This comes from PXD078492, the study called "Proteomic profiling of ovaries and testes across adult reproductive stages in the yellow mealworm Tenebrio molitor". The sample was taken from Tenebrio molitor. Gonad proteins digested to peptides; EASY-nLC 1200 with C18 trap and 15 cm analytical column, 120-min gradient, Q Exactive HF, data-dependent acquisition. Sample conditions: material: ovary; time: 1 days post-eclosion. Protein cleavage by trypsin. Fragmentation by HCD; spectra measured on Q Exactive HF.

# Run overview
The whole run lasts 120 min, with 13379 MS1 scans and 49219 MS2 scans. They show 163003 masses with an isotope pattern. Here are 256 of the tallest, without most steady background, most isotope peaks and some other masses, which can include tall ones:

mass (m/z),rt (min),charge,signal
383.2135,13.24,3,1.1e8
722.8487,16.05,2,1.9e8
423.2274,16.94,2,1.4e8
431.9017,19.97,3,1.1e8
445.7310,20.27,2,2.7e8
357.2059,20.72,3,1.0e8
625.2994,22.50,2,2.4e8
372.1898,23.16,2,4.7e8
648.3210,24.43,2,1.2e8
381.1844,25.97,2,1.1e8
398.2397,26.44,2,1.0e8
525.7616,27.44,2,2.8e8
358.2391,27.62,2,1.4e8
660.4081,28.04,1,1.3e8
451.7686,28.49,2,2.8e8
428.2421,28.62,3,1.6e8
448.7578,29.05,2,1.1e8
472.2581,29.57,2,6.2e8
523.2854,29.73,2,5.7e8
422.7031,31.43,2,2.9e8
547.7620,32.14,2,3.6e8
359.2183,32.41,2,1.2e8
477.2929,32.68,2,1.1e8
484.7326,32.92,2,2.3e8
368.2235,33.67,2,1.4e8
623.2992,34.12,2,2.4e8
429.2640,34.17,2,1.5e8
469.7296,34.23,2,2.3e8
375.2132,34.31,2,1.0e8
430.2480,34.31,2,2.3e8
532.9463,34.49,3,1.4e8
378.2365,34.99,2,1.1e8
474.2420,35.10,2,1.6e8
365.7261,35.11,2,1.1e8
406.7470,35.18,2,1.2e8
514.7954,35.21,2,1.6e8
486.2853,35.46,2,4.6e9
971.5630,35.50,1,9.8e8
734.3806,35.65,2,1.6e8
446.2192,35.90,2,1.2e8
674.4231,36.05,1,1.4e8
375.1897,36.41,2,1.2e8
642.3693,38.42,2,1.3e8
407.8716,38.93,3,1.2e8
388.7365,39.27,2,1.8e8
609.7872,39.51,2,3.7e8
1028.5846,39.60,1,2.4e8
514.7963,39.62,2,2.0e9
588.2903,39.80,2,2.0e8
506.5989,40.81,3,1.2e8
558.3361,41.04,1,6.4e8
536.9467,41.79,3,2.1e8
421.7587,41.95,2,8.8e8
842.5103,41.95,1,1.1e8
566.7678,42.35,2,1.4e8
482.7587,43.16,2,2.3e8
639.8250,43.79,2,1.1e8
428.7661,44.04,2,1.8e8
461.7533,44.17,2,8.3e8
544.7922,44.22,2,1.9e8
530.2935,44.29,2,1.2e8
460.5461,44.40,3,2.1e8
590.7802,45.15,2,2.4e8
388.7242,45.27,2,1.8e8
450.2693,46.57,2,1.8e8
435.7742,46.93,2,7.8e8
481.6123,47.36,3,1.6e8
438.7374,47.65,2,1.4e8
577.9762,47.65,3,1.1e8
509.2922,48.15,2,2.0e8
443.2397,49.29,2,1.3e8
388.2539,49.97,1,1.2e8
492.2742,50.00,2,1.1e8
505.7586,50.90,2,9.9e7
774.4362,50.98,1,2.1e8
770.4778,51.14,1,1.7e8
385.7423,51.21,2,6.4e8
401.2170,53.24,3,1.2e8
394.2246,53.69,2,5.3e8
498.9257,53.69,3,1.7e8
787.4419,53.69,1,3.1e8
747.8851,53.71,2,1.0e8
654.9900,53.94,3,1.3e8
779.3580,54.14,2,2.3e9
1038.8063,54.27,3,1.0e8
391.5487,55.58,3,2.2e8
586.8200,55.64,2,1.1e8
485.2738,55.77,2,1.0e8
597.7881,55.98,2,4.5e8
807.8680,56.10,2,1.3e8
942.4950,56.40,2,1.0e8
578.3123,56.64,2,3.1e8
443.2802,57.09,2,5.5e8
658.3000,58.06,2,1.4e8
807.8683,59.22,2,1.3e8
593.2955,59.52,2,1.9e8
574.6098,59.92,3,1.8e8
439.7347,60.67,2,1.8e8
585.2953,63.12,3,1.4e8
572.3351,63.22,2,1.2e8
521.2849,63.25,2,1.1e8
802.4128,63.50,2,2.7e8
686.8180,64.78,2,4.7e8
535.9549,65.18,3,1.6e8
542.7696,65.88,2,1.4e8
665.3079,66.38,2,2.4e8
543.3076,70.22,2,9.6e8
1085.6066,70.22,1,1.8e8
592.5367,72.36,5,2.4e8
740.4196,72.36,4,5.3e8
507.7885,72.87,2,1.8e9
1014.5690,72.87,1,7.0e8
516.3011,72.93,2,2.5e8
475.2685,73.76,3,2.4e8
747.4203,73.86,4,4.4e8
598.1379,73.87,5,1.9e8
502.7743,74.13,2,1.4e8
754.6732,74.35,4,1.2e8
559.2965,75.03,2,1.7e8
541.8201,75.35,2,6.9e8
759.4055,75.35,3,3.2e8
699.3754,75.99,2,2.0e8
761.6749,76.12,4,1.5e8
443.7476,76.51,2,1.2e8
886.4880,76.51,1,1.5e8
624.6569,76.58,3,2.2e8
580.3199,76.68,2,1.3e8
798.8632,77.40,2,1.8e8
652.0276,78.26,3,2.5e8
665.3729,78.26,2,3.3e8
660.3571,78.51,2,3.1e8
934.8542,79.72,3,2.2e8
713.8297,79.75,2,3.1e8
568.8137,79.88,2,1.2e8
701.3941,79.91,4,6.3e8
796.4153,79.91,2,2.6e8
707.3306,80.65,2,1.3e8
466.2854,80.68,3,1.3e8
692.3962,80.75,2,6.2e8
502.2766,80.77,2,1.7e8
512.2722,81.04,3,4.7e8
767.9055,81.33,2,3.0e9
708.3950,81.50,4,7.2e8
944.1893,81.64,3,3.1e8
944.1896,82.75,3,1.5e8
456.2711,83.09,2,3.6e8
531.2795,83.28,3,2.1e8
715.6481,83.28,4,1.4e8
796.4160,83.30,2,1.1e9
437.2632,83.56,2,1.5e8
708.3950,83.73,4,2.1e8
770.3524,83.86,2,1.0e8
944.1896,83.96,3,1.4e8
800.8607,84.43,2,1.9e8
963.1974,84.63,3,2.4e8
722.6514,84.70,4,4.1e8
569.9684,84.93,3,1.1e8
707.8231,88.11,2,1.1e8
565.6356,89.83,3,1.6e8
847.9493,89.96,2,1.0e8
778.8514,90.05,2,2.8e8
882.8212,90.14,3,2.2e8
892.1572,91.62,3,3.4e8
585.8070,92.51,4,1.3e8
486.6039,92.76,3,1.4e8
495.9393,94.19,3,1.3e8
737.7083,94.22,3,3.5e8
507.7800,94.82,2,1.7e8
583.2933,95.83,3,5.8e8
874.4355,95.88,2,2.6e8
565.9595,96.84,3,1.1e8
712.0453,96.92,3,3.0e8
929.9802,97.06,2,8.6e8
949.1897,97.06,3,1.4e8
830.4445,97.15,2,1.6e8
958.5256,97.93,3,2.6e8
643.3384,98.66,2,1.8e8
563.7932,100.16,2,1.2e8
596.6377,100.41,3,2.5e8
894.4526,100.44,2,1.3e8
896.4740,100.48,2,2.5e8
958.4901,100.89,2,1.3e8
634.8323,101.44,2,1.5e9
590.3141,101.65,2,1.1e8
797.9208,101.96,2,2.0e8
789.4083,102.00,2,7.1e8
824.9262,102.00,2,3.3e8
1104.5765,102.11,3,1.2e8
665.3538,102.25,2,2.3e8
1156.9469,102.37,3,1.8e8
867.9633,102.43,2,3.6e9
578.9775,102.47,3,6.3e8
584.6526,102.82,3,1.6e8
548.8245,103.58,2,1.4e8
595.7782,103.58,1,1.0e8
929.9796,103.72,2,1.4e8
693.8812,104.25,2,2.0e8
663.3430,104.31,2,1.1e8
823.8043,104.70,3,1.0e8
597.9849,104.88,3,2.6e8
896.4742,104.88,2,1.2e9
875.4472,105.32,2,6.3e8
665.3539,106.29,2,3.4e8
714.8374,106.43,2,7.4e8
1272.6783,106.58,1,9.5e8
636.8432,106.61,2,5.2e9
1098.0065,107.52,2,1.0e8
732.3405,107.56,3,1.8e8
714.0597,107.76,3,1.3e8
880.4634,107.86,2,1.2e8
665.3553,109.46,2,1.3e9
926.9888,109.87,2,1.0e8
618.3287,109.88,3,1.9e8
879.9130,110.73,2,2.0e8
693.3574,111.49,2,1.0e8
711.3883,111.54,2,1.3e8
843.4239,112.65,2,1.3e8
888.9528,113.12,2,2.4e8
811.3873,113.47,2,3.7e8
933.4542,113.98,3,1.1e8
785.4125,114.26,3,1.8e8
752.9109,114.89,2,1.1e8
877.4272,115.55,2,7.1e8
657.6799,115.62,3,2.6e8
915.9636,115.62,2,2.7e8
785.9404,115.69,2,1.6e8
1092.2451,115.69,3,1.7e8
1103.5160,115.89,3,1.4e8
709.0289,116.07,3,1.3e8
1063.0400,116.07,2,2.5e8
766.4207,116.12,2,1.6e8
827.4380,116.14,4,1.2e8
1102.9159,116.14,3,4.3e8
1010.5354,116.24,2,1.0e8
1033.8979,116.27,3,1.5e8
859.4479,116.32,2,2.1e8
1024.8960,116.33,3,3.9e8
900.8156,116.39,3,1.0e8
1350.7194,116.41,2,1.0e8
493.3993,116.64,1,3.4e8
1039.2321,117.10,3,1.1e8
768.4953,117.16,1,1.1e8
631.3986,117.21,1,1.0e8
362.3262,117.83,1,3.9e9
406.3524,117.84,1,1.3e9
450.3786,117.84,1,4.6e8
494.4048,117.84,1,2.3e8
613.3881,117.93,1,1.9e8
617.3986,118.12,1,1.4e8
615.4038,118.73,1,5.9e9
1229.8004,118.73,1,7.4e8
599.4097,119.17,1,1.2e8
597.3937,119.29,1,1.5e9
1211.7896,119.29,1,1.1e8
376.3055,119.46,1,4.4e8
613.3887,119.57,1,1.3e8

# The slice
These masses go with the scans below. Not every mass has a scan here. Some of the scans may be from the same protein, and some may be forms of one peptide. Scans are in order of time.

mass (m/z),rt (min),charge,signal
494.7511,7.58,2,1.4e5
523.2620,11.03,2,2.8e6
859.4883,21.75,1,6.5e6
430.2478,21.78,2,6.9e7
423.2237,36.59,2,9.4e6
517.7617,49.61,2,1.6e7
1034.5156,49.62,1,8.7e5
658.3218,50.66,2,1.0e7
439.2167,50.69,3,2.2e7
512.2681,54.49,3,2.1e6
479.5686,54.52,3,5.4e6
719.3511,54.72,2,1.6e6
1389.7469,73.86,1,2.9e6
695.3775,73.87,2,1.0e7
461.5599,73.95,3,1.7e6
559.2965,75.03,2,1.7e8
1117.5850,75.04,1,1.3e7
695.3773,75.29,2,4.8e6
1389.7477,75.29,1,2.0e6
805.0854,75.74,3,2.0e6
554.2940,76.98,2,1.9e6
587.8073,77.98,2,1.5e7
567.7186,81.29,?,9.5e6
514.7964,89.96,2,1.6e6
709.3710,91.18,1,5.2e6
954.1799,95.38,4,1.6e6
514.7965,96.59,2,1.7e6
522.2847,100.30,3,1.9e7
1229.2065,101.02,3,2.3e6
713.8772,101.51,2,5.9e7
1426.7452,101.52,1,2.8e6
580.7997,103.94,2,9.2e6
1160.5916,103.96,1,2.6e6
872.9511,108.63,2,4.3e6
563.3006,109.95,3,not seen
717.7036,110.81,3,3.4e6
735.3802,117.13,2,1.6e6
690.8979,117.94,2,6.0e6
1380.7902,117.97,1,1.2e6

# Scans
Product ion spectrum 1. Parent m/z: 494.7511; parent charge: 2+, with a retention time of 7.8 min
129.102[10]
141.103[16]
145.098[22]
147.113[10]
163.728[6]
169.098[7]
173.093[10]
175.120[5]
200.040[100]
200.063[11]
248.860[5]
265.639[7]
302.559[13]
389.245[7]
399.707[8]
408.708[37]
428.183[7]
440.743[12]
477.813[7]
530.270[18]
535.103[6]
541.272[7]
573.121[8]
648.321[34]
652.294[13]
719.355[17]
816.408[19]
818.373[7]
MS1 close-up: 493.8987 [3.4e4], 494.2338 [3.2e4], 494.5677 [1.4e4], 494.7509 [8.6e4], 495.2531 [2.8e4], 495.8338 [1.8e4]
Ranked matches:
1. TAPASGDIEK: 90%
Source protein: Large ribosomal subunit protein P2 (GEV33_005173, A0A8J6HN18)
Assignments: 129.102 [y1-H2O], 145.098 [a2], 147.113 [y1], 173.093 [b2], 389.245 [y3], 399.707 [y8-H2O 2+], 408.708 [y8 2+], 648.321 [y6], 719.355 [y7], 816.408 [y8]

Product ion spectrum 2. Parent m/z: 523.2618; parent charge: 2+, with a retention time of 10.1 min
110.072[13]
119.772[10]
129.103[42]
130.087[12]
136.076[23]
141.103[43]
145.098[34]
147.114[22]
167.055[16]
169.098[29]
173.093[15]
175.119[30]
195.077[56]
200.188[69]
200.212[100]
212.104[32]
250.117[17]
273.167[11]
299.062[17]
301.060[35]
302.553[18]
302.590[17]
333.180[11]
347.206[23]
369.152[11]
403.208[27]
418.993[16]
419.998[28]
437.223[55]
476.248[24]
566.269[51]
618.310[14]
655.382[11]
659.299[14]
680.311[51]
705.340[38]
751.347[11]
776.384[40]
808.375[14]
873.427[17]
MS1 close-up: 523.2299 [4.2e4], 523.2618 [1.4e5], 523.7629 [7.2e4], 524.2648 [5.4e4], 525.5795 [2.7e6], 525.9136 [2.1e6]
Compared with scan 1, the neutral mass is about 57.02 Da heavier. Shared peaks include that scan's b2 and y1. Moved by the same mass, divided by the ion's charge: scan 1's y6 to 705.340, y7 to 776.384, y8 to 873.427, y8 2+ to 437.223.
Ranked matches:
1. TAPASGDIE(cam)K: 85%
Source protein: Large ribosomal subunit protein P2 (GEV33_005173, A0A8J6HN18)
Assignments: 129.103 [y1-H2O], 130.087 [y1-NH3], 145.098 [a2], 147.114 [y1], 173.093 [b2], 333.180 [y2], 437.223 [y8 2+], 618.310 [y5], 705.340 [y6], 776.384 [y7], 873.427 [y8]

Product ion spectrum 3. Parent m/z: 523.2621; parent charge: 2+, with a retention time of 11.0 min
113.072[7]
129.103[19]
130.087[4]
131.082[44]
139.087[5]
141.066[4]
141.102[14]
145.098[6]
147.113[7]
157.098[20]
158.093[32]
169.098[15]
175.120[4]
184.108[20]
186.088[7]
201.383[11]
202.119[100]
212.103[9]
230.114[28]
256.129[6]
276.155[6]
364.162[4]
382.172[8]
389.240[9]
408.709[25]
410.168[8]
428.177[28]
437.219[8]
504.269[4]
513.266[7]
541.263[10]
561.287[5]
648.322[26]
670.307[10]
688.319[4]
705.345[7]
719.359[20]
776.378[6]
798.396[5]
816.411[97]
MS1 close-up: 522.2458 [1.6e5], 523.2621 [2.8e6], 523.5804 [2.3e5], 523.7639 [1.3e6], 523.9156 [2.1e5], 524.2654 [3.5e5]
Ranked matches: no confident match

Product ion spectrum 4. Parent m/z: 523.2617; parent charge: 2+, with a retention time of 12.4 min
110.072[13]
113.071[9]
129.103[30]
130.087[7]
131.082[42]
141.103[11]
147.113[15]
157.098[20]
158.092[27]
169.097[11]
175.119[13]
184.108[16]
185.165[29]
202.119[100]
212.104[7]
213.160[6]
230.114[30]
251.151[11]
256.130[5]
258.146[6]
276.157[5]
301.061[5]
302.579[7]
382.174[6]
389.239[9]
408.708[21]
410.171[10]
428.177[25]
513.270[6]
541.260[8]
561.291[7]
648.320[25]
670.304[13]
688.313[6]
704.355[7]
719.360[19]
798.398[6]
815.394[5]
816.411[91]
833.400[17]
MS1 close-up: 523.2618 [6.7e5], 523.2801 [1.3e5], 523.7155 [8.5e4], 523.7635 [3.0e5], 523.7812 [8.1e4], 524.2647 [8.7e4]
Against scan 1, the neutral mass is about 57.02 Da heavier. Recurring here: that scan's y1, y3, y6, y7, y8 and y8 2+. Moved by the same mass: scan 1's b2 to 230.114.
Ranked matches:
1. (cam)-TAPASGDIEK: 60%
Source protein: Large ribosomal subunit protein P2 (GEV33_005173, A0A8J6HN18), if the peptide is right
Assignments: 129.103 [y1-H2O], 130.087 [y1-NH3], 131.082 [a1], 141.103 [AP-CO internal], 147.113 [y1], 169.097 [AP internal], 202.119 [a2], 212.104 [b2-H2O], 230.114 [b2], 256.130 [PAS internal], 258.146 [y2-H2O], 276.157 [y2], 389.239 [y3], 408.708 [y8 2+], 428.177 [PASGD internal], 541.260 [PASGDI internal], 561.291 [y5], 648.320 [y6], 719.360 [y7], 798.398 [y8-H2O], 816.411 [y8]

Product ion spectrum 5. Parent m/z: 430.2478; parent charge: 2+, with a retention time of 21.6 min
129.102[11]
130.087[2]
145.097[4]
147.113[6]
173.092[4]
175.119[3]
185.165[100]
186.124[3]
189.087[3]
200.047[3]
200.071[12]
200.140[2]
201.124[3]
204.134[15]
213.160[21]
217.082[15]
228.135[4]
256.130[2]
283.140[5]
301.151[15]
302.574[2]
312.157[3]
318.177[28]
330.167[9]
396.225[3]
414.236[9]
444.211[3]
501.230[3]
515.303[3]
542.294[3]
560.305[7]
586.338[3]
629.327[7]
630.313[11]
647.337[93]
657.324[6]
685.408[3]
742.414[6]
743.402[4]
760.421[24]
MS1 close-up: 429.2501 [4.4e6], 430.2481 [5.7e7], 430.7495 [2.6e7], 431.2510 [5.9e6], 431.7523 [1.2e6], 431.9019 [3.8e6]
Ranked matches:
1. VLSELNGK: 99%
Source protein: Large ribosomal subunit protein P2 (GEV33_005173, A0A8J6HN18)
Assignments: 129.102 [y1-H2O], 130.087 [y1-NH3], 147.113 [y1], 185.165 [a2], 186.124 [y2-H2O], 189.087 [SE-CO internal], 200.140 [LN-CO internal], 201.124 [LS internal], 204.134 [y2], 213.160 [b2], 217.082 [SE internal], 228.135 [LN internal], 301.151 [y3-NH3], 312.157 [LSE-H2O internal], 318.177 [y3], 330.167 [LSE internal], 414.236 [y4-NH3], 444.211 [SELN internal], 542.294 [y5-H2O], 560.305 [y5], 629.327 [y6-H2O], 630.313 [y6-NH3], 647.337 [y6], 742.414 [y7-H2O], 760.421 [y7]

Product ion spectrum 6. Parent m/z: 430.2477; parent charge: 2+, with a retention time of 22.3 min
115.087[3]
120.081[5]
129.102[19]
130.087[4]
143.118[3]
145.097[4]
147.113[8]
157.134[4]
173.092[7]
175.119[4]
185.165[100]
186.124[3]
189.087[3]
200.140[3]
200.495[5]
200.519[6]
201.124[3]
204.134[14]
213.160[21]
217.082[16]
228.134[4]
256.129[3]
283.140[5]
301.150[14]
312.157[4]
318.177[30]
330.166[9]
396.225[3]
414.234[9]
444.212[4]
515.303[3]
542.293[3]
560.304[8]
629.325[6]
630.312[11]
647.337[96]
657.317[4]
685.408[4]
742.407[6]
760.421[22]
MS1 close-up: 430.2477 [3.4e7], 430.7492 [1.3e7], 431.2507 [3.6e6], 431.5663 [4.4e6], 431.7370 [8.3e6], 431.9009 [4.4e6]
The same precursor as scan 5. Recurring here: that scan's b2, y1, y2, y3, y5, y6 and y7.
Ranked matches:
1. VLSELNGK: 99%
Source protein: Large ribosomal subunit protein P2 (GEV33_005173, A0A8J6HN18)
Assignments: 129.102 [y1-H2O], 130.087 [y1-NH3], 147.113 [y1], 185.165 [a2], 186.124 [y2-H2O], 189.087 [SE-CO internal], 200.140 [LN-CO internal], 201.124 [LS internal], 204.134 [y2], 213.160 [b2], 217.082 [SE internal], 228.134 [LN internal], 301.150 [y3-NH3], 312.157 [LSE-H2O internal], 318.177 [y3], 330.166 [LSE internal], 414.234 [y4-NH3], 444.212 [SELN internal], 542.293 [y5-H2O], 560.304 [y5], 629.325 [y6-H2O], 630.312 [y6-NH3], 647.337 [y6], 742.407 [y7-H2O], 760.421 [y7]

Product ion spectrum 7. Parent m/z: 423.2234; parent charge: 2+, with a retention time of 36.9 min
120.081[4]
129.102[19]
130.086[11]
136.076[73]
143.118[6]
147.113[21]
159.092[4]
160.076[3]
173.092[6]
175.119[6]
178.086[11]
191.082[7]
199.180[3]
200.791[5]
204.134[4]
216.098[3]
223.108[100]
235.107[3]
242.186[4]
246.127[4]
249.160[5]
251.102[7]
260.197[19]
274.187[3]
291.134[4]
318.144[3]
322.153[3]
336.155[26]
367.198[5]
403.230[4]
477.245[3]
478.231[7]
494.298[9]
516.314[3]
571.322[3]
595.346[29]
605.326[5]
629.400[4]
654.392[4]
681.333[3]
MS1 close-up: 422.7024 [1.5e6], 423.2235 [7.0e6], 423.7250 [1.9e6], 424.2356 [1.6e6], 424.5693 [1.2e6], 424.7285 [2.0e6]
Ranked matches:
1. SYTAYLK: 90%
Source protein: Protein spire (GEV33_012537, A0A8J6H923)
Assignments: 129.102 [y1-H2O], 130.086 [y1-NH3], 136.076 [imm Y], 147.113 [y1], 173.092 [TA internal], 223.108 [a2], 235.107 [AY internal], 242.186 [y2-H2O], 251.102 [b2], 260.197 [y2], 318.144 [YTA-H2O internal], 336.155 [YTA internal], 494.298 [y4], 595.346 [y5]

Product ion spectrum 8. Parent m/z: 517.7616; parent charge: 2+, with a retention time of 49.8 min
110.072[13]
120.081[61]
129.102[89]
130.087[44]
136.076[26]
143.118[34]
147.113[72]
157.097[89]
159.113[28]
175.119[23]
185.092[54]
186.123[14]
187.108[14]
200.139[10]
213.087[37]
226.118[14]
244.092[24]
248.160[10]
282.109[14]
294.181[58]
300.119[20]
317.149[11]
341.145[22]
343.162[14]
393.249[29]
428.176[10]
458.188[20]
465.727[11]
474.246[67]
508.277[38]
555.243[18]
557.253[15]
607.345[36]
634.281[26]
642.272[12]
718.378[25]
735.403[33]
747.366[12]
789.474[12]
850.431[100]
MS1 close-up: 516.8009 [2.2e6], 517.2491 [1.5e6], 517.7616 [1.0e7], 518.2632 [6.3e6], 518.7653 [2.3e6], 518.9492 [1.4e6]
Ranked matches:
1. SPDQVDVFK: 99%
Source protein: Protein spire (GEV33_012537, A0A8J6H923)
Assignments: 120.081 [imm F], 129.102 [y1-H2O], 130.087 [y1-NH3], 147.113 [y1], 157.097 [a2], 185.092 [b2], 213.087 [PD internal], 244.092 [DQ internal], 282.109 [b3-H2O], 294.181 [y2], 300.119 [b3], 341.145 [PDQ internal], 343.162 [DQV internal], 393.249 [y3], 428.176 [b4], 458.188 [DQVD internal], 474.246 [y8 2+], 508.277 [y4], 555.243 [PDQVD internal], 607.345 [y5], 642.272 [b6], 718.378 [y6-NH3], 735.403 [y6], 850.431 [y7]

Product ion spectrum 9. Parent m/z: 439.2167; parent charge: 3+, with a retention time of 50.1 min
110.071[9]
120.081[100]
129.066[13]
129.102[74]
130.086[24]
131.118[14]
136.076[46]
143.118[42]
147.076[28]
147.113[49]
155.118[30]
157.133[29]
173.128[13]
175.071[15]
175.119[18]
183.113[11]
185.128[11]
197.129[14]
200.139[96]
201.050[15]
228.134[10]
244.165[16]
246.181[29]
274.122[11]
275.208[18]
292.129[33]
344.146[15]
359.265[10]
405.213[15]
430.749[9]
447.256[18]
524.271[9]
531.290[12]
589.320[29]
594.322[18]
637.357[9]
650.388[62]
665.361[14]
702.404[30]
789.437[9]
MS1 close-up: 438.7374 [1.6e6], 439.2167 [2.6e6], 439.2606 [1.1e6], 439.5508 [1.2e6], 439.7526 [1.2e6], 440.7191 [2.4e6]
Ranked matches:
1. LC(cam)ETFAFGDKK: 99%
Source protein: Protein spire (GEV33_012537, A0A8J6H923)
Assignments: 120.081 [imm F], 129.102 [y1-H2O], 130.086 [y1-NH3], 147.113 [y1], 274.122 [b2], 275.208 [y2], 447.256 [y4], 594.322 [y5], 665.361 [y6]
Probably mixed in: SSLDDIVK, 2+, precursor 438.74. Ions: 175.071 [b2], 246.181 [y2], 359.265 [y3], 589.320 [y5], 702.404 [y6], 789.437 [y7]

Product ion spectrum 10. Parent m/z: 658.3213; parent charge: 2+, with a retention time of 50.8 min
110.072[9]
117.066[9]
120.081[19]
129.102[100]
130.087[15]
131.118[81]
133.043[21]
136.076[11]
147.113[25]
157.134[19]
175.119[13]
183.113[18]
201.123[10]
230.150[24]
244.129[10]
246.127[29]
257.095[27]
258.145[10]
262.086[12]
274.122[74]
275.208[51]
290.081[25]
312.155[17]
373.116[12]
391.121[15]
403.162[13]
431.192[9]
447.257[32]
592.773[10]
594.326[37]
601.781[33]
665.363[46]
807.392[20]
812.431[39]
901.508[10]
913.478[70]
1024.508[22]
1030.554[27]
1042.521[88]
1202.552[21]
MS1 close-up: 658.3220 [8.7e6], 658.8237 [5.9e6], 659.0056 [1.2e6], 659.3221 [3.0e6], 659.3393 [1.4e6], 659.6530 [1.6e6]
The same neutral mass as scan 9, at another charge. The peaks in common include scan 9's b2, y1, y2, y4, y5 and y6.
Ranked matches:
1. LC(cam)ETFAFGDKK: 99%
Source protein: Protein spire (GEV33_012537, A0A8J6H923)
Assignments: 120.081 [imm F], 129.102 [y1-H2O], 130.087 [y1-NH3], 133.043 [imm C(cam)], 147.113 [y1], 244.129 [DK internal], 246.127 [a2], 262.086 [C(cam)E-CO internal], 274.122 [b2], 275.208 [y2], 290.081 [C(cam)E internal], 403.162 [b3], 447.257 [y4], 592.773 [y10-H2O 2+], 594.326 [y5], 601.781 [y10 2+], 665.363 [y6], 812.431 [y7], 913.478 [y8], 1024.508 [y9-H2O], 1042.521 [y9], 1202.552 [y10]

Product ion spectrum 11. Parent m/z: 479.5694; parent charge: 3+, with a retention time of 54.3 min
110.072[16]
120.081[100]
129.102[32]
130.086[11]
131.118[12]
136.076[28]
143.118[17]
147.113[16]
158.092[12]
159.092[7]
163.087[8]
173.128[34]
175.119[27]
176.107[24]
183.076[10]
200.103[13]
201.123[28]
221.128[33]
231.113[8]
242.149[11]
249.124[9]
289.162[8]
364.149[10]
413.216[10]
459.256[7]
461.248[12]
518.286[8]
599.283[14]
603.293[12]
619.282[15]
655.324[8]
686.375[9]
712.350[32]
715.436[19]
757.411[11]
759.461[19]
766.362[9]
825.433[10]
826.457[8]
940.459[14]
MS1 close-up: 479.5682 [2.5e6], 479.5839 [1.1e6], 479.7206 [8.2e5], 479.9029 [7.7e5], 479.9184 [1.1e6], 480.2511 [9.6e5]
Ranked matches:
1. FTTFDLGGHSQAR: 99%
Source protein: small monomeric GTPase (GEV33_007784, A0A8J6LCR4)
Assignments: 110.072 [imm H], 120.081 [imm F], 158.092 [y1-NH3], 175.119 [y1], 200.103 [QA internal], 221.128 [a2], 231.113 [b2-H2O], 249.124 [b2], 364.149 [TFD internal], 413.216 [y8 2+], 461.248 [y4], 655.324 [y6], 712.350 [y7], 825.433 [y8], 940.459 [y9]

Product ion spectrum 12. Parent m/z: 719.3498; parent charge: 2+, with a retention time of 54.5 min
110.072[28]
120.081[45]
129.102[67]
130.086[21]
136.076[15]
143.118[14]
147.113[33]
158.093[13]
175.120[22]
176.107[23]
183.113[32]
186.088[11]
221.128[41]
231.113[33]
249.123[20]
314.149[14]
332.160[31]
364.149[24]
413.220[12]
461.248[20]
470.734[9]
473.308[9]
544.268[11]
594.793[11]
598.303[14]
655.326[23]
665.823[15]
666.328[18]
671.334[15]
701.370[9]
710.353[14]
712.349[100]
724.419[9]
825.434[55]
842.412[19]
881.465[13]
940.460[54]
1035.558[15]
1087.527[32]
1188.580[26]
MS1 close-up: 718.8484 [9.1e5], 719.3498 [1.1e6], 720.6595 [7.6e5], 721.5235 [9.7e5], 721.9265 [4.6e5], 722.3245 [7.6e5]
Ranked matches:
1. FTTFDLGGHSQAR as its M+1 isotope: 99%
Source protein: small monomeric GTPase (GEV33_007784, A0A8J6LCR4)
Assignments: 110.072 [imm H], 120.081 [imm F], 158.093 [y1-NH3], 175.120 [y1], 221.128 [a2], 231.113 [b2-H2O], 249.123 [b2], 332.160 [b3-H2O], 364.149 [TFD internal], 413.220 [y8 2+], 461.248 [y4], 470.734 [y9 2+], 544.268 [y10 2+], 594.793 [y11 2+], 598.303 [y5], 655.326 [y6], 712.349 [y7], 825.434 [y8], 940.460 [y9], 1087.527 [y10], 1188.580 [y11]

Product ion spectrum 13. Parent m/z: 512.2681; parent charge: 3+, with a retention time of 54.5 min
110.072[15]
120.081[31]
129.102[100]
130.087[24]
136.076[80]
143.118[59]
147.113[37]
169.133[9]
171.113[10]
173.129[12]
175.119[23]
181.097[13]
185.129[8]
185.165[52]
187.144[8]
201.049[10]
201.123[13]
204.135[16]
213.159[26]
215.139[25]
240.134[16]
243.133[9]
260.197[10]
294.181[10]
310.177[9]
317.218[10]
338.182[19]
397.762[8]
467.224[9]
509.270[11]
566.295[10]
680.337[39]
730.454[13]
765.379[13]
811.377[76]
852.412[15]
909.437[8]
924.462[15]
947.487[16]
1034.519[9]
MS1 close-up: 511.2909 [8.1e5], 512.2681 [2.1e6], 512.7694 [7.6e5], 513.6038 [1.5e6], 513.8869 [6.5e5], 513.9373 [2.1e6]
Ranked matches:
1. LEEKSPDQVDVFK as its M+1 isotope: 85%
Source protein: Protein spire (GEV33_012537, A0A8J6H923)
Assignments: 120.081 [imm F], 129.102 [y1-H2O], 130.087 [y1-NH3], 147.113 [y1], 215.139 [a2], 243.133 [b2], 294.181 [y2], 909.437 [b8-H2O], 947.487 [y8], 1034.519 [y9]

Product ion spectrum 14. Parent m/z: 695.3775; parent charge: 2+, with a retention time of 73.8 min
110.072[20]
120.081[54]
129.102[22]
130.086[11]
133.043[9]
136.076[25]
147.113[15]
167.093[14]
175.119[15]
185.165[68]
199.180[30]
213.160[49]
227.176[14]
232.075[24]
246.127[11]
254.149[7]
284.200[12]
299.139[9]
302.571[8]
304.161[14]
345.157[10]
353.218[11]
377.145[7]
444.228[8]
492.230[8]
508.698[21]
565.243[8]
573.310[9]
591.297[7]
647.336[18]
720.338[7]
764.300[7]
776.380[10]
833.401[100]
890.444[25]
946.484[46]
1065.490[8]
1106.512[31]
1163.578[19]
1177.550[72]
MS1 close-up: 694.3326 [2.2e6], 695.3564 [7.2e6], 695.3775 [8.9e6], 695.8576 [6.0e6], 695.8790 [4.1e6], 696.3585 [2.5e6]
Ranked matches:
1. ILSSVGIEVDTEK: 99%
Source protein: Large ribosomal subunit protein P2 (GEV33_005173, A0A8J6HN18)
Assignments: 129.102 [y1-H2O], 130.086 [y1-NH3], 147.113 [y1], 199.180 [a2], 227.176 [b2], 492.230 [y4], 591.297 [y5], 720.338 [y6], 890.444 [y8], 1163.578 [y11]
Probably mixed in: VIAC(cam)IGETLEER, 2+, precursor 695.36. Ions: 175.119 [y1], 213.160 [b2], 304.161 [y2], 444.228 [b4], 647.336 [y5], 776.380 [y6], 833.401 [y7], 946.484 [y8], 1106.512 [y9], 1177.550 [y10]

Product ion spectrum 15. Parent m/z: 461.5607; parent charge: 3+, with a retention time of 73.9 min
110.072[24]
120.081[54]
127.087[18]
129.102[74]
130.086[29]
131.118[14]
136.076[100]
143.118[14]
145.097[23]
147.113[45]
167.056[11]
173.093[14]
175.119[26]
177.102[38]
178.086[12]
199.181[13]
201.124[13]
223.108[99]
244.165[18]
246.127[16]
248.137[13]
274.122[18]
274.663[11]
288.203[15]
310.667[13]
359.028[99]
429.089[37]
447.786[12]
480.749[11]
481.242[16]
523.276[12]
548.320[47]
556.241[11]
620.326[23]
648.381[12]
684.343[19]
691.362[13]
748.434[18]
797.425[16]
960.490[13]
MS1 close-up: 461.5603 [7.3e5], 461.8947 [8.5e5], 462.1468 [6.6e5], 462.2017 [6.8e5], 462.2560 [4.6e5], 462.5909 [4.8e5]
Ranked matches:
1. SYTAYLKDYMK: 99%
Source protein: Protein spire (GEV33_012537, A0A8J6H923)
Assignments: 129.102 [y1-H2O], 130.086 [y1-NH3], 136.076 [imm Y], 147.113 [y1], 223.108 [a2], 480.749 [y7 2+], 556.241 [y4], 684.343 [y5], 797.425 [y6], 960.490 [y7]

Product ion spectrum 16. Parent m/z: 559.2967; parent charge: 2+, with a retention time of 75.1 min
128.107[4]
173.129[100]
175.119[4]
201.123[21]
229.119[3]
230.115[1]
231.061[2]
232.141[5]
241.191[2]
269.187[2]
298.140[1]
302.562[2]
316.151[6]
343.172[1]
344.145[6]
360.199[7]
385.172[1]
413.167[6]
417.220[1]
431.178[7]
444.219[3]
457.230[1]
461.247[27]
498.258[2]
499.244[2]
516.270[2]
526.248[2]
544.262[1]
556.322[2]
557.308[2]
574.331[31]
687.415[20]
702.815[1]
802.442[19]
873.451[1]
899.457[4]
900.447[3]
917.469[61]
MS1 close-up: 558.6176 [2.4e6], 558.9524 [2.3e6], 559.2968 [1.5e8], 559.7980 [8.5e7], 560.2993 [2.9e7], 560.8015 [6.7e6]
Ranked matches:
1. SIDDLLTQGR: 99%
Source protein: Large ribosomal subunit protein P2 (GEV33_005173, A0A8J6HN18)
Assignments: 173.129 [a2], 175.119 [y1], 201.123 [b2], 229.119 [ID internal], 230.115 [TQ internal], 231.061 [DD internal], 232.141 [y2], 298.140 [b3-H2O], 316.151 [b3], 343.172 [y3-NH3], 344.145 [IDD internal], 360.199 [y3], 413.167 [b4-H2O], 431.178 [b4], 444.219 [y4-NH3], 457.230 [IDDL internal], 461.247 [y4], 516.270 [a5], 526.248 [b5-H2O], 544.262 [b5], 556.322 [y5-H2O], 557.308 [y5-NH3], 574.331 [y5], 687.415 [y6], 802.442 [y7], 899.457 [y8-H2O], 900.447 [y8-NH3], 917.469 [y8]

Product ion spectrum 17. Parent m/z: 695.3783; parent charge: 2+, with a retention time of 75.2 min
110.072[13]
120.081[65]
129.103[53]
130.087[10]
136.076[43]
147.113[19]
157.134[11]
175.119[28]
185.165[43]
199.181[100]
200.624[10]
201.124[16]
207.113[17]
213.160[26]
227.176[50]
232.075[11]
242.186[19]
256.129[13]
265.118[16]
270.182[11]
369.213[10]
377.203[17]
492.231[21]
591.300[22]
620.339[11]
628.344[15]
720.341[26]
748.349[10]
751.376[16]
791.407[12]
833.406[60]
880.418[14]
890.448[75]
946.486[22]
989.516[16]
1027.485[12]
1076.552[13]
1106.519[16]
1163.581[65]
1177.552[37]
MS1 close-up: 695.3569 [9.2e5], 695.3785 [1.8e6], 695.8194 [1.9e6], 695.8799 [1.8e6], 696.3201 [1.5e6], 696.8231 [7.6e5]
Same precursor as scan 14. Shared peaks include scan 14's b2, y1, y4, y5, y6, y8 and y11.
Ranked matches:
1. ILSSVGIEVDTEK: 99%
Source protein: Large ribosomal subunit protein P2 (GEV33_005173, A0A8J6HN18)
Assignments: 129.103 [y1-H2O], 130.087 [y1-NH3], 147.113 [y1], 199.181 [a2], 201.124 [LS internal], 227.176 [b2], 270.182 [VGI internal], 377.203 [y3], 492.231 [y4], 591.300 [y5], 720.341 [y6], 890.448 [y8], 989.516 [y9], 1076.552 [y10], 1163.581 [y11]
Probably mixed in: VIAC(cam)IGETLEER, 2+, precursor 695.36. Ions: 175.119 [y1], 213.160 [b2], 833.406 [y7], 946.486 [y8], 1106.519 [y9], 1177.552 [y10]

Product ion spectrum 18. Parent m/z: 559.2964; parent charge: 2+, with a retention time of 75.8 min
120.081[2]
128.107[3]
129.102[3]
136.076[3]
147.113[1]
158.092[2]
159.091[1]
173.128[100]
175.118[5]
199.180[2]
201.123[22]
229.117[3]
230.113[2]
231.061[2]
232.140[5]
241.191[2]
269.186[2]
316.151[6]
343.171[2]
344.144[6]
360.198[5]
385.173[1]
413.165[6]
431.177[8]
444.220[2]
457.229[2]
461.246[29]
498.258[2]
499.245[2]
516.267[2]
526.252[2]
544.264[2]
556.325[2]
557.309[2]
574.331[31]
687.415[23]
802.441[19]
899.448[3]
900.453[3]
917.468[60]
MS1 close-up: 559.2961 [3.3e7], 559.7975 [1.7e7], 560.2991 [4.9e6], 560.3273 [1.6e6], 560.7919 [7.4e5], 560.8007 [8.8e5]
The same precursor as scan 16. The peaks in common include scan 16's y1, y2, y3, y4, y5, y6, y7 and y8.
Ranked matches:
1. SIDDLLTQGR: 99%
Source protein: Large ribosomal subunit protein P2 (GEV33_005173, A0A8J6HN18)
Assignments: 158.092 [y1-NH3], 173.128 [a2], 175.118 [y1], 201.123 [b2], 229.117 [ID internal], 230.113 [TQ internal], 231.061 [DD internal], 232.140 [y2], 316.151 [b3], 343.171 [y3-NH3], 344.144 [IDD internal], 360.198 [y3], 413.165 [b4-H2O], 431.177 [b4], 444.220 [y4-NH3], 457.229 [IDDL internal], 461.246 [y4], 516.267 [a5], 526.252 [b5-H2O], 544.264 [b5], 556.325 [y5-H2O], 557.309 [y5-NH3], 574.331 [y5], 687.415 [y6], 802.441 [y7], 917.468 [y8]

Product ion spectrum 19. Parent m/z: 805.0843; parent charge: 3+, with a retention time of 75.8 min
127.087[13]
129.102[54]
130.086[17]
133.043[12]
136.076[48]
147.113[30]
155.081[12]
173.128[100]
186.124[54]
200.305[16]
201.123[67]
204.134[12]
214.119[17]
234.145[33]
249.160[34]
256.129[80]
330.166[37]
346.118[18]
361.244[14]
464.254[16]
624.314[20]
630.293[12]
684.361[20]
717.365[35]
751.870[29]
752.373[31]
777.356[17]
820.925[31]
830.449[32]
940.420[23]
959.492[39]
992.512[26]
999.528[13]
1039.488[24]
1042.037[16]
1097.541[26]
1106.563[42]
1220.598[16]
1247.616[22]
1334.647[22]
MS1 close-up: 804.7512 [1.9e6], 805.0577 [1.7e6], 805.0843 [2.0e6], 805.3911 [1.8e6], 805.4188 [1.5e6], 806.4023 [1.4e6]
Ranked matches: no confident match

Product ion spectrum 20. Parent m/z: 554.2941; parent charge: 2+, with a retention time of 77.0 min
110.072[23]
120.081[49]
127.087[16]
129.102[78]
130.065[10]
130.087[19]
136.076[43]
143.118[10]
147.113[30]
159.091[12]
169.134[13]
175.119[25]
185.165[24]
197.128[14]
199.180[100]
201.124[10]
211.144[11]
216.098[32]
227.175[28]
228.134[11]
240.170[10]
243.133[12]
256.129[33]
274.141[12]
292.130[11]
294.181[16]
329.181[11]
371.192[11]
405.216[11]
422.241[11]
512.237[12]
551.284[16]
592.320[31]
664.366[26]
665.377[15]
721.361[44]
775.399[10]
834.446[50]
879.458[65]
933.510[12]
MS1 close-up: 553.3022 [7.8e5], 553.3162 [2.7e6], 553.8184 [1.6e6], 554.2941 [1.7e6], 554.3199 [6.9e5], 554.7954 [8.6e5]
Ranked matches:
1. SSVLENFVGR: 99%
Source protein: Dynamin (GEV33_011157, A0A8J6HCC3)
Assignments: 120.081 [imm F], 175.119 [y1], 256.129 [b3-H2O], 274.141 [b3], 592.320 [y5], 721.361 [y6], 834.446 [y7], 933.510 [y8]

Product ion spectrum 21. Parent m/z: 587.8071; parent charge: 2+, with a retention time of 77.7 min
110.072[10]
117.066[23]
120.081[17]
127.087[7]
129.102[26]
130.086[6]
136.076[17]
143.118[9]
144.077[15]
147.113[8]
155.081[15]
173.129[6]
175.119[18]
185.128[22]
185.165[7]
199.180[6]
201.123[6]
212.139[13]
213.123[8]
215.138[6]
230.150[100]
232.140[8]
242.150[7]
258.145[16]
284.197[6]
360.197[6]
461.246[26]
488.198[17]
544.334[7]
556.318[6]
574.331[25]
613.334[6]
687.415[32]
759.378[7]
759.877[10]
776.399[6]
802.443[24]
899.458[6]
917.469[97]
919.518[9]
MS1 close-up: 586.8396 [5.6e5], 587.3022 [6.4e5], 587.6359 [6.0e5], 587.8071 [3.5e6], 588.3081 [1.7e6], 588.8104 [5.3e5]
Against scan 16, the neutral mass is about 57.02 Da heavier. Shared peaks include that scan's y1, y2, y3, y4, y5, y6, y7 and y8. Moved by the same mass: scan 16's b2 to 258.145, b4 to 488.198.
Ranked matches:
1. (cam)-SIDDLLTQGR: 60%
Source protein: Large ribosomal subunit protein P2 (GEV33_005173, A0A8J6HN18), if the peptide is right
Assignments: 117.066 [a1], 175.119 [y1], 215.138 [LT internal], 230.150 [a2], 232.140 [y2], 258.145 [b2], 360.197 [y3], 461.246 [y4], 488.198 [b4], 556.318 [y5-H2O], 574.331 [y5], 687.415 [y6], 802.443 [y7], 899.458 [y8-H2O], 917.469 [y8]

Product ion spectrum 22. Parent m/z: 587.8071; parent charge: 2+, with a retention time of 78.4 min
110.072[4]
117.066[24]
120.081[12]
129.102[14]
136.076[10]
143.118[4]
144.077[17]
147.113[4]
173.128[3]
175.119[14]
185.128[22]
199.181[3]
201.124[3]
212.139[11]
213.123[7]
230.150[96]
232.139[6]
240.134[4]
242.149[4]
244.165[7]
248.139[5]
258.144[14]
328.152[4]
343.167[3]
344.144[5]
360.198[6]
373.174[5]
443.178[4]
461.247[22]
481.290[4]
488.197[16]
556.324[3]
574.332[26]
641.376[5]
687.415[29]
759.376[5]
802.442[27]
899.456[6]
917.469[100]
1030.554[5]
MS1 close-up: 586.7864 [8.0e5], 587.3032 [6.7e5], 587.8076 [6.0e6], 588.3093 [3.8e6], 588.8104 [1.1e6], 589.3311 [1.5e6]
Against scan 16, the neutral mass is about 57.02 Da heavier. The peaks in common include that scan's y1, y2, y3, y4, y5, y6, y7 and y8. Moved by the same mass: that scan's b2 to 258.144, b3 to 373.174, b4 to 488.197.
Ranked matches:
1. (cam)-SIDDLLTQGR: 80%
Source protein: Large ribosomal subunit protein P2 (GEV33_005173, A0A8J6HN18), if the peptide is right
Assignments: 117.066 [a1], 175.119 [y1], 230.150 [a2], 232.139 [y2], 240.134 [b2-H2O], 258.144 [b2], 344.144 [IDD internal], 360.198 [y3], 373.174 [b3], 461.247 [y4], 488.197 [b4], 556.324 [y5-H2O], 574.332 [y5], 687.415 [y6], 802.442 [y7], 899.456 [y8-H2O], 917.469 [y8], 1030.554 [y9]

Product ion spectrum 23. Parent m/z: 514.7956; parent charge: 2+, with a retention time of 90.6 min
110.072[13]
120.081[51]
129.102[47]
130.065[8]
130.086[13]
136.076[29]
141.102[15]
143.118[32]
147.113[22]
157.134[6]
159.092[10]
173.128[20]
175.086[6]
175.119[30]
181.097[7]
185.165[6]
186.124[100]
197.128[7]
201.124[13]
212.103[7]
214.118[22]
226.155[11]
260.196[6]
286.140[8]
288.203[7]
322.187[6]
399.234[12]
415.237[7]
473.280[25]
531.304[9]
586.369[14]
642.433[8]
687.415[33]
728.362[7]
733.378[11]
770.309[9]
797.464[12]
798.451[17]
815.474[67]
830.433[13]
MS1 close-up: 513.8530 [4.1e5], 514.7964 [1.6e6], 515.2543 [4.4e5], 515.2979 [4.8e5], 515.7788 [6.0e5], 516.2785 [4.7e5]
Ranked matches:
1. NLNQLTGLR: 75%
Source protein: TIR domain-containing protein (GEV33_013787, A0A8J6GZI1), if the peptide is right
Assignments: 175.119 [y1], 288.203 [y2], 687.415 [y6]

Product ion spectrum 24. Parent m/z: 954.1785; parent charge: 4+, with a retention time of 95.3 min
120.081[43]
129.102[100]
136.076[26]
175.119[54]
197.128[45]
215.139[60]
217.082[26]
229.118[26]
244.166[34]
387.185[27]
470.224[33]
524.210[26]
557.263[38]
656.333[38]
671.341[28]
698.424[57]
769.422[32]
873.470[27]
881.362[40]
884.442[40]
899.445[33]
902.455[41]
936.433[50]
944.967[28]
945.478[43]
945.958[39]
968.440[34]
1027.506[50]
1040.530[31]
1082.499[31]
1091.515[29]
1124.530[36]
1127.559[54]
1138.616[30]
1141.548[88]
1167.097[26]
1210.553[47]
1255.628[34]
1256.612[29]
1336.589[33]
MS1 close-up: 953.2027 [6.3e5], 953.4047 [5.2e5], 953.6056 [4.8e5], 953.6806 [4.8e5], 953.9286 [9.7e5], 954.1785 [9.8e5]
Ranked matches:
1. KEGDIQLDGANPSADDADEGTDEN(deam)VQSGVDIVMNHR as its M+1 isotope: 65%
2. KEGDIQLDGANPSADDADEGTDENVQ(deam)SGVDIVMNHR as its M+1 isotope: 20%
Source protein: Protein spire (GEV33_012537, A0A8J6H923)
Assignments (top candidate): 175.119 [y1], 217.082 [TD internal], 229.118 [DI internal], 470.224 [b9-NH3 2+], 557.263 [y4], 656.333 [y5], 671.341 [b6], 769.422 [y6], 884.442 [y7], 899.445 [b8], 936.433 [y17 2+], 1027.506 [b10], 1040.530 [y9], 1124.530 [b11-NH3], 1127.559 [y10], 1141.548 [b11], 1255.628 [y11], 1336.589 [y25 2+]

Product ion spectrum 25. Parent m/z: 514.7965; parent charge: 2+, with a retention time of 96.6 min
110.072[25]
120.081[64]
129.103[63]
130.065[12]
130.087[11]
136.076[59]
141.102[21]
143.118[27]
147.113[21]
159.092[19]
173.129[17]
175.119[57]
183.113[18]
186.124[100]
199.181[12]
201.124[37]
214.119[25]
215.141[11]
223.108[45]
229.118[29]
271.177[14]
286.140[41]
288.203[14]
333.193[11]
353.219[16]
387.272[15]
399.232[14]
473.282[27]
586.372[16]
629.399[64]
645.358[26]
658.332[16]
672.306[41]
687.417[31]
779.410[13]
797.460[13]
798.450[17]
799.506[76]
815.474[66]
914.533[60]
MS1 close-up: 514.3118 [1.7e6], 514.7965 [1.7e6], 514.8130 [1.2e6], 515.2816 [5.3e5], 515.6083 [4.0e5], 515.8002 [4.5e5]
Ranked matches:
1. NLNQLTGLR: 75%
Source protein: TIR domain-containing protein (GEV33_013787, A0A8J6GZI1), if the peptide is right
Assignments: 175.119 [y1], 271.177 [y2-NH3], 288.203 [y2], 687.417 [y6], 914.533 [y8]
Probably mixed in: LDGLLEVIR, 2+, precursor 514.31. Ions: 229.118 [b2], 286.140 [b3], 387.272 [y3], 629.399 [y5], 799.506 [y7]

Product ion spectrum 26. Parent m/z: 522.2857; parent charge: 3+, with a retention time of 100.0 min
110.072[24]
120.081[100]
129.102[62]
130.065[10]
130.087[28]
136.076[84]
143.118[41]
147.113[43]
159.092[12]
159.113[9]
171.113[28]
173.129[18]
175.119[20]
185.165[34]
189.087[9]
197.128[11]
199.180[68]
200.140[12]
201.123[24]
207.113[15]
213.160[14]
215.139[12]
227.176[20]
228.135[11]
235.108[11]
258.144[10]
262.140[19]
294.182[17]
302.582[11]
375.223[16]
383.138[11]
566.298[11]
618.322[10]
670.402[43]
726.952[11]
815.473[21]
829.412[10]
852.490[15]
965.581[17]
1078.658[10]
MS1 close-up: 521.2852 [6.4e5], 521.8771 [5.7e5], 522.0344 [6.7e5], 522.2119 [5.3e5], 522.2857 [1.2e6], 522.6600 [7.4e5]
Ranked matches:
1. AVTNAAINELSNAFK as its M+2 isotope: 60%
Source protein: Dynamin (GEV33_011157, A0A8J6HCC3), if the peptide is right
Assignments: 120.081 [imm F], 129.102 [y1-H2O], 130.087 [y1-NH3], 143.118 [a2], 147.113 [y1], 171.113 [b2], 294.182 [y2], 566.298 [y5]

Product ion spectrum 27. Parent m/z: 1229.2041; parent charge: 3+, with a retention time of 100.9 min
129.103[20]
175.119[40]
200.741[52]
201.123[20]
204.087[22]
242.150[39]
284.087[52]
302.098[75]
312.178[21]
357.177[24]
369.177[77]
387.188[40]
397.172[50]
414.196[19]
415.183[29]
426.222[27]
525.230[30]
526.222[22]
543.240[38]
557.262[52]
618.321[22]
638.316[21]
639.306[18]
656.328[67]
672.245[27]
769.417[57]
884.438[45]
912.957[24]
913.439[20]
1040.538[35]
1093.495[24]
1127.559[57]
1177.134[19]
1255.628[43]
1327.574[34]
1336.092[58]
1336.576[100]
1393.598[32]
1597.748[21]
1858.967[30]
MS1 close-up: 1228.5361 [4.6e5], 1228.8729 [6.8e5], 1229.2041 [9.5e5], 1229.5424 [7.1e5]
Ranked matches:
1. EGDIQLDGAN(deam)PSADDADEGTDENVQSGVDIVMNHR as its M+1 isotope: 65%
2. EGDIQLDGANPSADDADEGTDENVQSGVDIVMNHR as its M+2 isotope: 15%
3. EGDIQLDGANPSADDADEGTDEN(deam)VQSGVDIVMNHR as its M+1 isotope: 5%
Source protein: Protein spire (GEV33_012537, A0A8J6H923)
Assignments (top candidate): 175.119 [y1], 242.150 [IQ internal], 284.087 [b3-H2O], 302.098 [b3], 312.178 [y2], 357.177 [DIQ internal], 387.188 [a4], 397.172 [b4-H2O], 414.196 [GDIQ internal], 415.183 [b4], 426.222 [y3], 525.230 [b5-H2O], 526.222 [b5-NH3], 543.240 [b5], 557.262 [y4], 638.316 [b6-H2O], 639.306 [b6-NH3], 656.328 [b6], 769.417 [y6], 884.438 [y7], 1040.538 [y9], 1093.495 [y20 2+], 1127.559 [y10], 1255.628 [y11], 1327.574 [y25-NH3 2+], 1336.092 [y25 2+], 1393.598 [y26 2+], 1597.748 [y14]

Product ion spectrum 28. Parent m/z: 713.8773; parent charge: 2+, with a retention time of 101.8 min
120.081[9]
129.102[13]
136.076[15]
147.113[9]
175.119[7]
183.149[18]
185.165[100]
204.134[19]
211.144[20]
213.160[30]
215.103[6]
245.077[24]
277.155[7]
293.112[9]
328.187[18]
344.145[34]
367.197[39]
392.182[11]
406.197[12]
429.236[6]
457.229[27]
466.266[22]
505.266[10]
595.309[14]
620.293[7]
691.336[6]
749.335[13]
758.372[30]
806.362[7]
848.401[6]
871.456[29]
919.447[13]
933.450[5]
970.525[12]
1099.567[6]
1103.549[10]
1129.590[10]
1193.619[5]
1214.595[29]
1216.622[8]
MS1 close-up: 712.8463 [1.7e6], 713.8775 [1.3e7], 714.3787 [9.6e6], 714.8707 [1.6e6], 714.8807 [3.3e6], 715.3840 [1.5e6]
Ranked matches:
1. LVDEVLYEVYGK: 99%
Source protein: Protein spire (GEV33_012537, A0A8J6H923)
Assignments: 129.102 [y1-H2O], 136.076 [imm Y], 147.113 [y1], 185.165 [a2], 204.134 [y2], 213.160 [b2], 215.103 [VD internal], 245.077 [DE internal], 277.155 [LY internal], 293.112 [YE internal], 328.187 [b3], 344.145 [VDE internal], 367.197 [y3], 392.182 [YEV internal], 406.197 [LYE internal], 429.236 [a4], 457.229 [b4], 466.266 [y4], 505.266 [EVLY internal], 595.309 [y5], 758.372 [y6], 871.456 [y7], 970.525 [y8], 1099.567 [y9], 1214.595 [y10]

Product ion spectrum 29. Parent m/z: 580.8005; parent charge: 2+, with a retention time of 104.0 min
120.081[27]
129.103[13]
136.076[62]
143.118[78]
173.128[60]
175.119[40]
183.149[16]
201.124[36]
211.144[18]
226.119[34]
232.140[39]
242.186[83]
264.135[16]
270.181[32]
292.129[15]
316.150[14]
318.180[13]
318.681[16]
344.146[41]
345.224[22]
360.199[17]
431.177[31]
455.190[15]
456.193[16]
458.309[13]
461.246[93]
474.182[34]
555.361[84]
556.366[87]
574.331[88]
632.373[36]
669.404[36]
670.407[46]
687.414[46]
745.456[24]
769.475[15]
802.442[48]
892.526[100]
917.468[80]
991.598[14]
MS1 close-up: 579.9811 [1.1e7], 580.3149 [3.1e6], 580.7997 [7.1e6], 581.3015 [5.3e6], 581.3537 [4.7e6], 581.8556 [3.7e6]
Compared with scan 16, this peptide measures about 43.01 Da heavier. The peaks in common include that scan's y1, y2, y3, y4, y5, y6, y7 and y8. Moved by the same mass: that scan's b4 to 474.182.
Ranked matches:
1. (carb)-SIDDLLTQGR: 90%
Source protein: Large ribosomal subunit protein P2 (GEV33_005173, A0A8J6HN18)
Assignments: 175.119 [y1], 226.119 [b2-H2O], 232.140 [y2], 344.146 [IDD internal], 360.199 [y3], 461.246 [y4], 474.182 [b4], 574.331 [y5], 669.404 [y6-H2O], 687.414 [y6], 802.442 [y7], 917.468 [y8]

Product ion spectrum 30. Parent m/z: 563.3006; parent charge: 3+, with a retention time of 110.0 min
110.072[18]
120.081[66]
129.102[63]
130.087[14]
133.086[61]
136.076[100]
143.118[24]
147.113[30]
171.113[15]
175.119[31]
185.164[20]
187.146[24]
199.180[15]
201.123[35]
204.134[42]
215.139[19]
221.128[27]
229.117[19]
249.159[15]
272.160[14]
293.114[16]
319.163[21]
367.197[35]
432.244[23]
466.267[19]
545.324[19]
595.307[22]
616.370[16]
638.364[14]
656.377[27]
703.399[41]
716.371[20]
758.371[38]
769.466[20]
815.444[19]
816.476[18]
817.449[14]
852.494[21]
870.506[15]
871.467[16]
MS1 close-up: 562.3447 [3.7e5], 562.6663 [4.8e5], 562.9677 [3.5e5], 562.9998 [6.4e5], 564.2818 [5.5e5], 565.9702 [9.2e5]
Ranked matches:
1. MKLVDEVLYEVYGK as its M+2 isotope: 99%
Source protein: Protein spire (GEV33_012537, A0A8J6H923)
Assignments: 129.102 [y1-H2O], 130.087 [y1-NH3], 136.076 [imm Y], 147.113 [y1], 204.134 [y2], 367.197 [y3], 466.267 [y4], 595.307 [y5], 716.371 [b6], 758.371 [y6], 871.467 [y7]

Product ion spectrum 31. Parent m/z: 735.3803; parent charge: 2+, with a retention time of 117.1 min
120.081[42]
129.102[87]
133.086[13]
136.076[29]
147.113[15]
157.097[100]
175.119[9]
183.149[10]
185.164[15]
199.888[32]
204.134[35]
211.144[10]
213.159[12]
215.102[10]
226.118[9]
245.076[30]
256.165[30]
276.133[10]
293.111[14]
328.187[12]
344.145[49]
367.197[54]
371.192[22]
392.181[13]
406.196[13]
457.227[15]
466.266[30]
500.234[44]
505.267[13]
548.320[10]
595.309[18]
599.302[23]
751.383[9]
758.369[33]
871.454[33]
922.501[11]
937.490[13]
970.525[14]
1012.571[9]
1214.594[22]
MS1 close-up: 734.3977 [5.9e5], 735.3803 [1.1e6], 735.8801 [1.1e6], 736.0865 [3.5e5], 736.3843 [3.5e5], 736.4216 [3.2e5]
Against scan 28, the neutral mass is about 43.01 Da heavier. The peaks in common include scan 28's y2, y3, y4, y5, y6, y7, y8 and y10. Moved by the same mass: that scan's b2 to 256.165, b3 to 371.192, b4 to 500.234.
Ranked matches:
1. (carb)-LVDEVLYEVYGK: 90%
Source protein: Protein spire (GEV33_012537, A0A8J6H923)
Assignments: 129.102 [a1], 136.076 [imm Y], 147.113 [y1], 157.097 [b1], 185.164 [VL-CO internal], 204.134 [y2], 213.159 [VL internal], 215.102 [VD internal], 245.076 [DE internal], 256.165 [b2], 293.111 [YE internal], 344.145 [VDE internal], 367.197 [y3], 371.192 [b3], 392.181 [YEV internal], 406.196 [LYE internal], 457.227 [DEVL internal], 466.266 [y4], 500.234 [b4], 505.267 [EVLY internal], 595.309 [y5], 599.302 [b5], 758.369 [y6], 871.454 [y7], 970.525 [y8], 1214.594 [y10]

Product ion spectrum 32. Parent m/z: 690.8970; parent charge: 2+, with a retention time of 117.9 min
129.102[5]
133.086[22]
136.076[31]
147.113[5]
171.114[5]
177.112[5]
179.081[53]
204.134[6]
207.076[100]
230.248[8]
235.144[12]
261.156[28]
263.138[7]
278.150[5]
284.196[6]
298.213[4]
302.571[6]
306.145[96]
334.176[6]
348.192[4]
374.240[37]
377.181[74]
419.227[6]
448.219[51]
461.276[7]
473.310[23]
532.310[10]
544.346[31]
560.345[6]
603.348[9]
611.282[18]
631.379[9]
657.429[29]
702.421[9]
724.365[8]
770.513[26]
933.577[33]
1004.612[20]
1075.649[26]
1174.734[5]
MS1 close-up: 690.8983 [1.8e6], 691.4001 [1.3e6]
Ranked matches:
1. (carb)-YVAAYLLAVLGGK: 90%
Source protein: Large ribosomal subunit protein P2 (GEV33_005173, A0A8J6HN18)
Assignments: 129.102 [y1-H2O], 136.076 [imm Y], 147.113 [y1], 171.114 [VA internal], 179.081 [a1], 204.134 [y2], 207.076 [b1], 261.156 [y3], 278.150 [a2], 284.196 [LAV internal], 298.213 [LLA internal], 306.145 [b2], 348.192 [AYL internal], 374.240 [y4], 377.181 [b3], 419.227 [AAYL internal], 448.219 [b4], 461.276 [AYLL internal], 473.310 [y5], 544.346 [y6], 611.282 [b5], 657.429 [y7], 724.365 [b6], 770.513 [y8], 933.577 [y9], 1004.612 [y10], 1075.649 [y11]

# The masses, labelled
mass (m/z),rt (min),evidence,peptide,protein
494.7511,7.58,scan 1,TAPASGDIEK,Large ribosomal subunit protein P2 (A0A8J6HN18)
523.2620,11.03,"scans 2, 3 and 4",TAPASGDIE(cam)K,Large ribosomal subunit protein P2 (A0A8J6HN18)
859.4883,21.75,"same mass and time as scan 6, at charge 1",VLSELNGK,Large ribosomal subunit protein P2 (A0A8J6HN18)
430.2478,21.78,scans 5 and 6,VLSELNGK,Large ribosomal subunit protein P2 (A0A8J6HN18)
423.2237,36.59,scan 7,SYTAYLK,Protein spire (A0A8J6H923)
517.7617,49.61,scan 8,SPDQVDVFK,Protein spire (A0A8J6H923)
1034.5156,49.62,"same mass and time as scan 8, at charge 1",SPDQVDVFK,Protein spire (A0A8J6H923)
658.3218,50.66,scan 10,LC(cam)ETFAFGDKK,Protein spire (A0A8J6H923)
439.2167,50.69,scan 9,LC(cam)ETFAFGDKK,Protein spire (A0A8J6H923)
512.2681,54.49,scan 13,LEEKSPDQVDVFK as its M+1 isotope,Protein spire (A0A8J6H923)
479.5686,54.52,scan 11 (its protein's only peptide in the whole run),FTTFDLGGHSQAR,small monomeric GTPase (A0A8J6LCR4) (rests on one peptide)
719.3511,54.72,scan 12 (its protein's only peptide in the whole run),FTTFDLGGHSQAR as its M+1 isotope,small monomeric GTPase (A0A8J6LCR4) (rests on one peptide)
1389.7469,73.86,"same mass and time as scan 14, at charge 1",ILSSVGIEVDTEK,Large ribosomal subunit protein P2 (A0A8J6HN18)
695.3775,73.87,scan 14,ILSSVGIEVDTEK,Large ribosomal subunit protein P2 (A0A8J6HN18)
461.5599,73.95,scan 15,SYTAYLKDYMK,Protein spire (A0A8J6H923)
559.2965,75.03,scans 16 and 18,SIDDLLTQGR,Large ribosomal subunit protein P2 (A0A8J6HN18)
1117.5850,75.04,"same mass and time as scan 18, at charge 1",SIDDLLTQGR,Large ribosomal subunit protein P2 (A0A8J6HN18)
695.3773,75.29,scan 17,ILSSVGIEVDTEK,Large ribosomal subunit protein P2 (A0A8J6HN18)
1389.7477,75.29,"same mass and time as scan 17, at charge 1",ILSSVGIEVDTEK,Large ribosomal subunit protein P2 (A0A8J6HN18)
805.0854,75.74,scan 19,not assigned,-
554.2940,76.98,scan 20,SSVLENFVGR,Dynamin (A0A8J6HCC3)
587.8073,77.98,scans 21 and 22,(cam)-SIDDLLTQGR (uncertain),"Large ribosomal subunit protein P2 (A0A8J6HN18), if the peptide is right"
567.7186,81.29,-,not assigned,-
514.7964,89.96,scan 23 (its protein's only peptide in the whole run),NLNQLTGLR (uncertain),"TIR domain-containing protein (A0A8J6GZI1), if the peptide is right (rests on one peptide)"
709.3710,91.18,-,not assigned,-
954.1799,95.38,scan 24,KEGDIQLDGANPSADDADEGTDEN(deam)VQSGVDIVMNHR as its M+1 isotope (uncertain),Protein spire (A0A8J6H923)
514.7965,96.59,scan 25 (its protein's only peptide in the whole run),NLNQLTGLR (uncertain),"TIR domain-containing protein (A0A8J6GZI1), if the peptide is right (rests on one peptide)"
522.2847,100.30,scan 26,AVTNAAINELSNAFK as its M+2 isotope (uncertain),"Dynamin (A0A8J6HCC3), if the peptide is right"
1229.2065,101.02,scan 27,EGDIQLDGAN(deam)PSADDADEGTDENVQSGVDIVMNHR as its M+1 isotope (uncertain),Protein spire (A0A8J6H923)
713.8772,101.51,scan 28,LVDEVLYEVYGK,Protein spire (A0A8J6H923)
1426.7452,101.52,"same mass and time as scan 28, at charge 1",LVDEVLYEVYGK,Protein spire (A0A8J6H923)
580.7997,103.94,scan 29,(carb)-SIDDLLTQGR,Large ribosomal subunit protein P2 (A0A8J6HN18)
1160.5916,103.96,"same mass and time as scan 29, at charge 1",(carb)-SIDDLLTQGR,Large ribosomal subunit protein P2 (A0A8J6HN18)
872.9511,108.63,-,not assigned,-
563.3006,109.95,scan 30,MKLVDEVLYEVYGK as its M+2 isotope,Protein spire (A0A8J6H923)
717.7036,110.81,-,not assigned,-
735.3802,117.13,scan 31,(carb)-LVDEVLYEVYGK,Protein spire (A0A8J6H923)
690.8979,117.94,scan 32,(carb)-YVAAYLLAVLGGK,Large ribosomal subunit protein P2 (A0A8J6HN18)
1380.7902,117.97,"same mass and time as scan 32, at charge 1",(carb)-YVAAYLLAVLGGK,Large ribosomal subunit protein P2 (A0A8J6HN18)

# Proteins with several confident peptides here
- Scans 1, 2, 5, 6, 14, 16, 17, 18, 29 and 32: 5 peptides of Large ribosomal subunit protein P2 (GEV33_005173, A0A8J6HN18). These scans cover residues 3-38 and 42-59 of its 112 residues. Scans 4, 21 and 22 may belong here too.
- Scans 7, 8, 9, 10, 13, 15, 24, 27, 28, 30 and 31: 9 peptides of Protein spire (GEV33_012537, A0A8J6H923). These scans cover residues 1-14, 19-76 and 82-94 of its 1081 residues.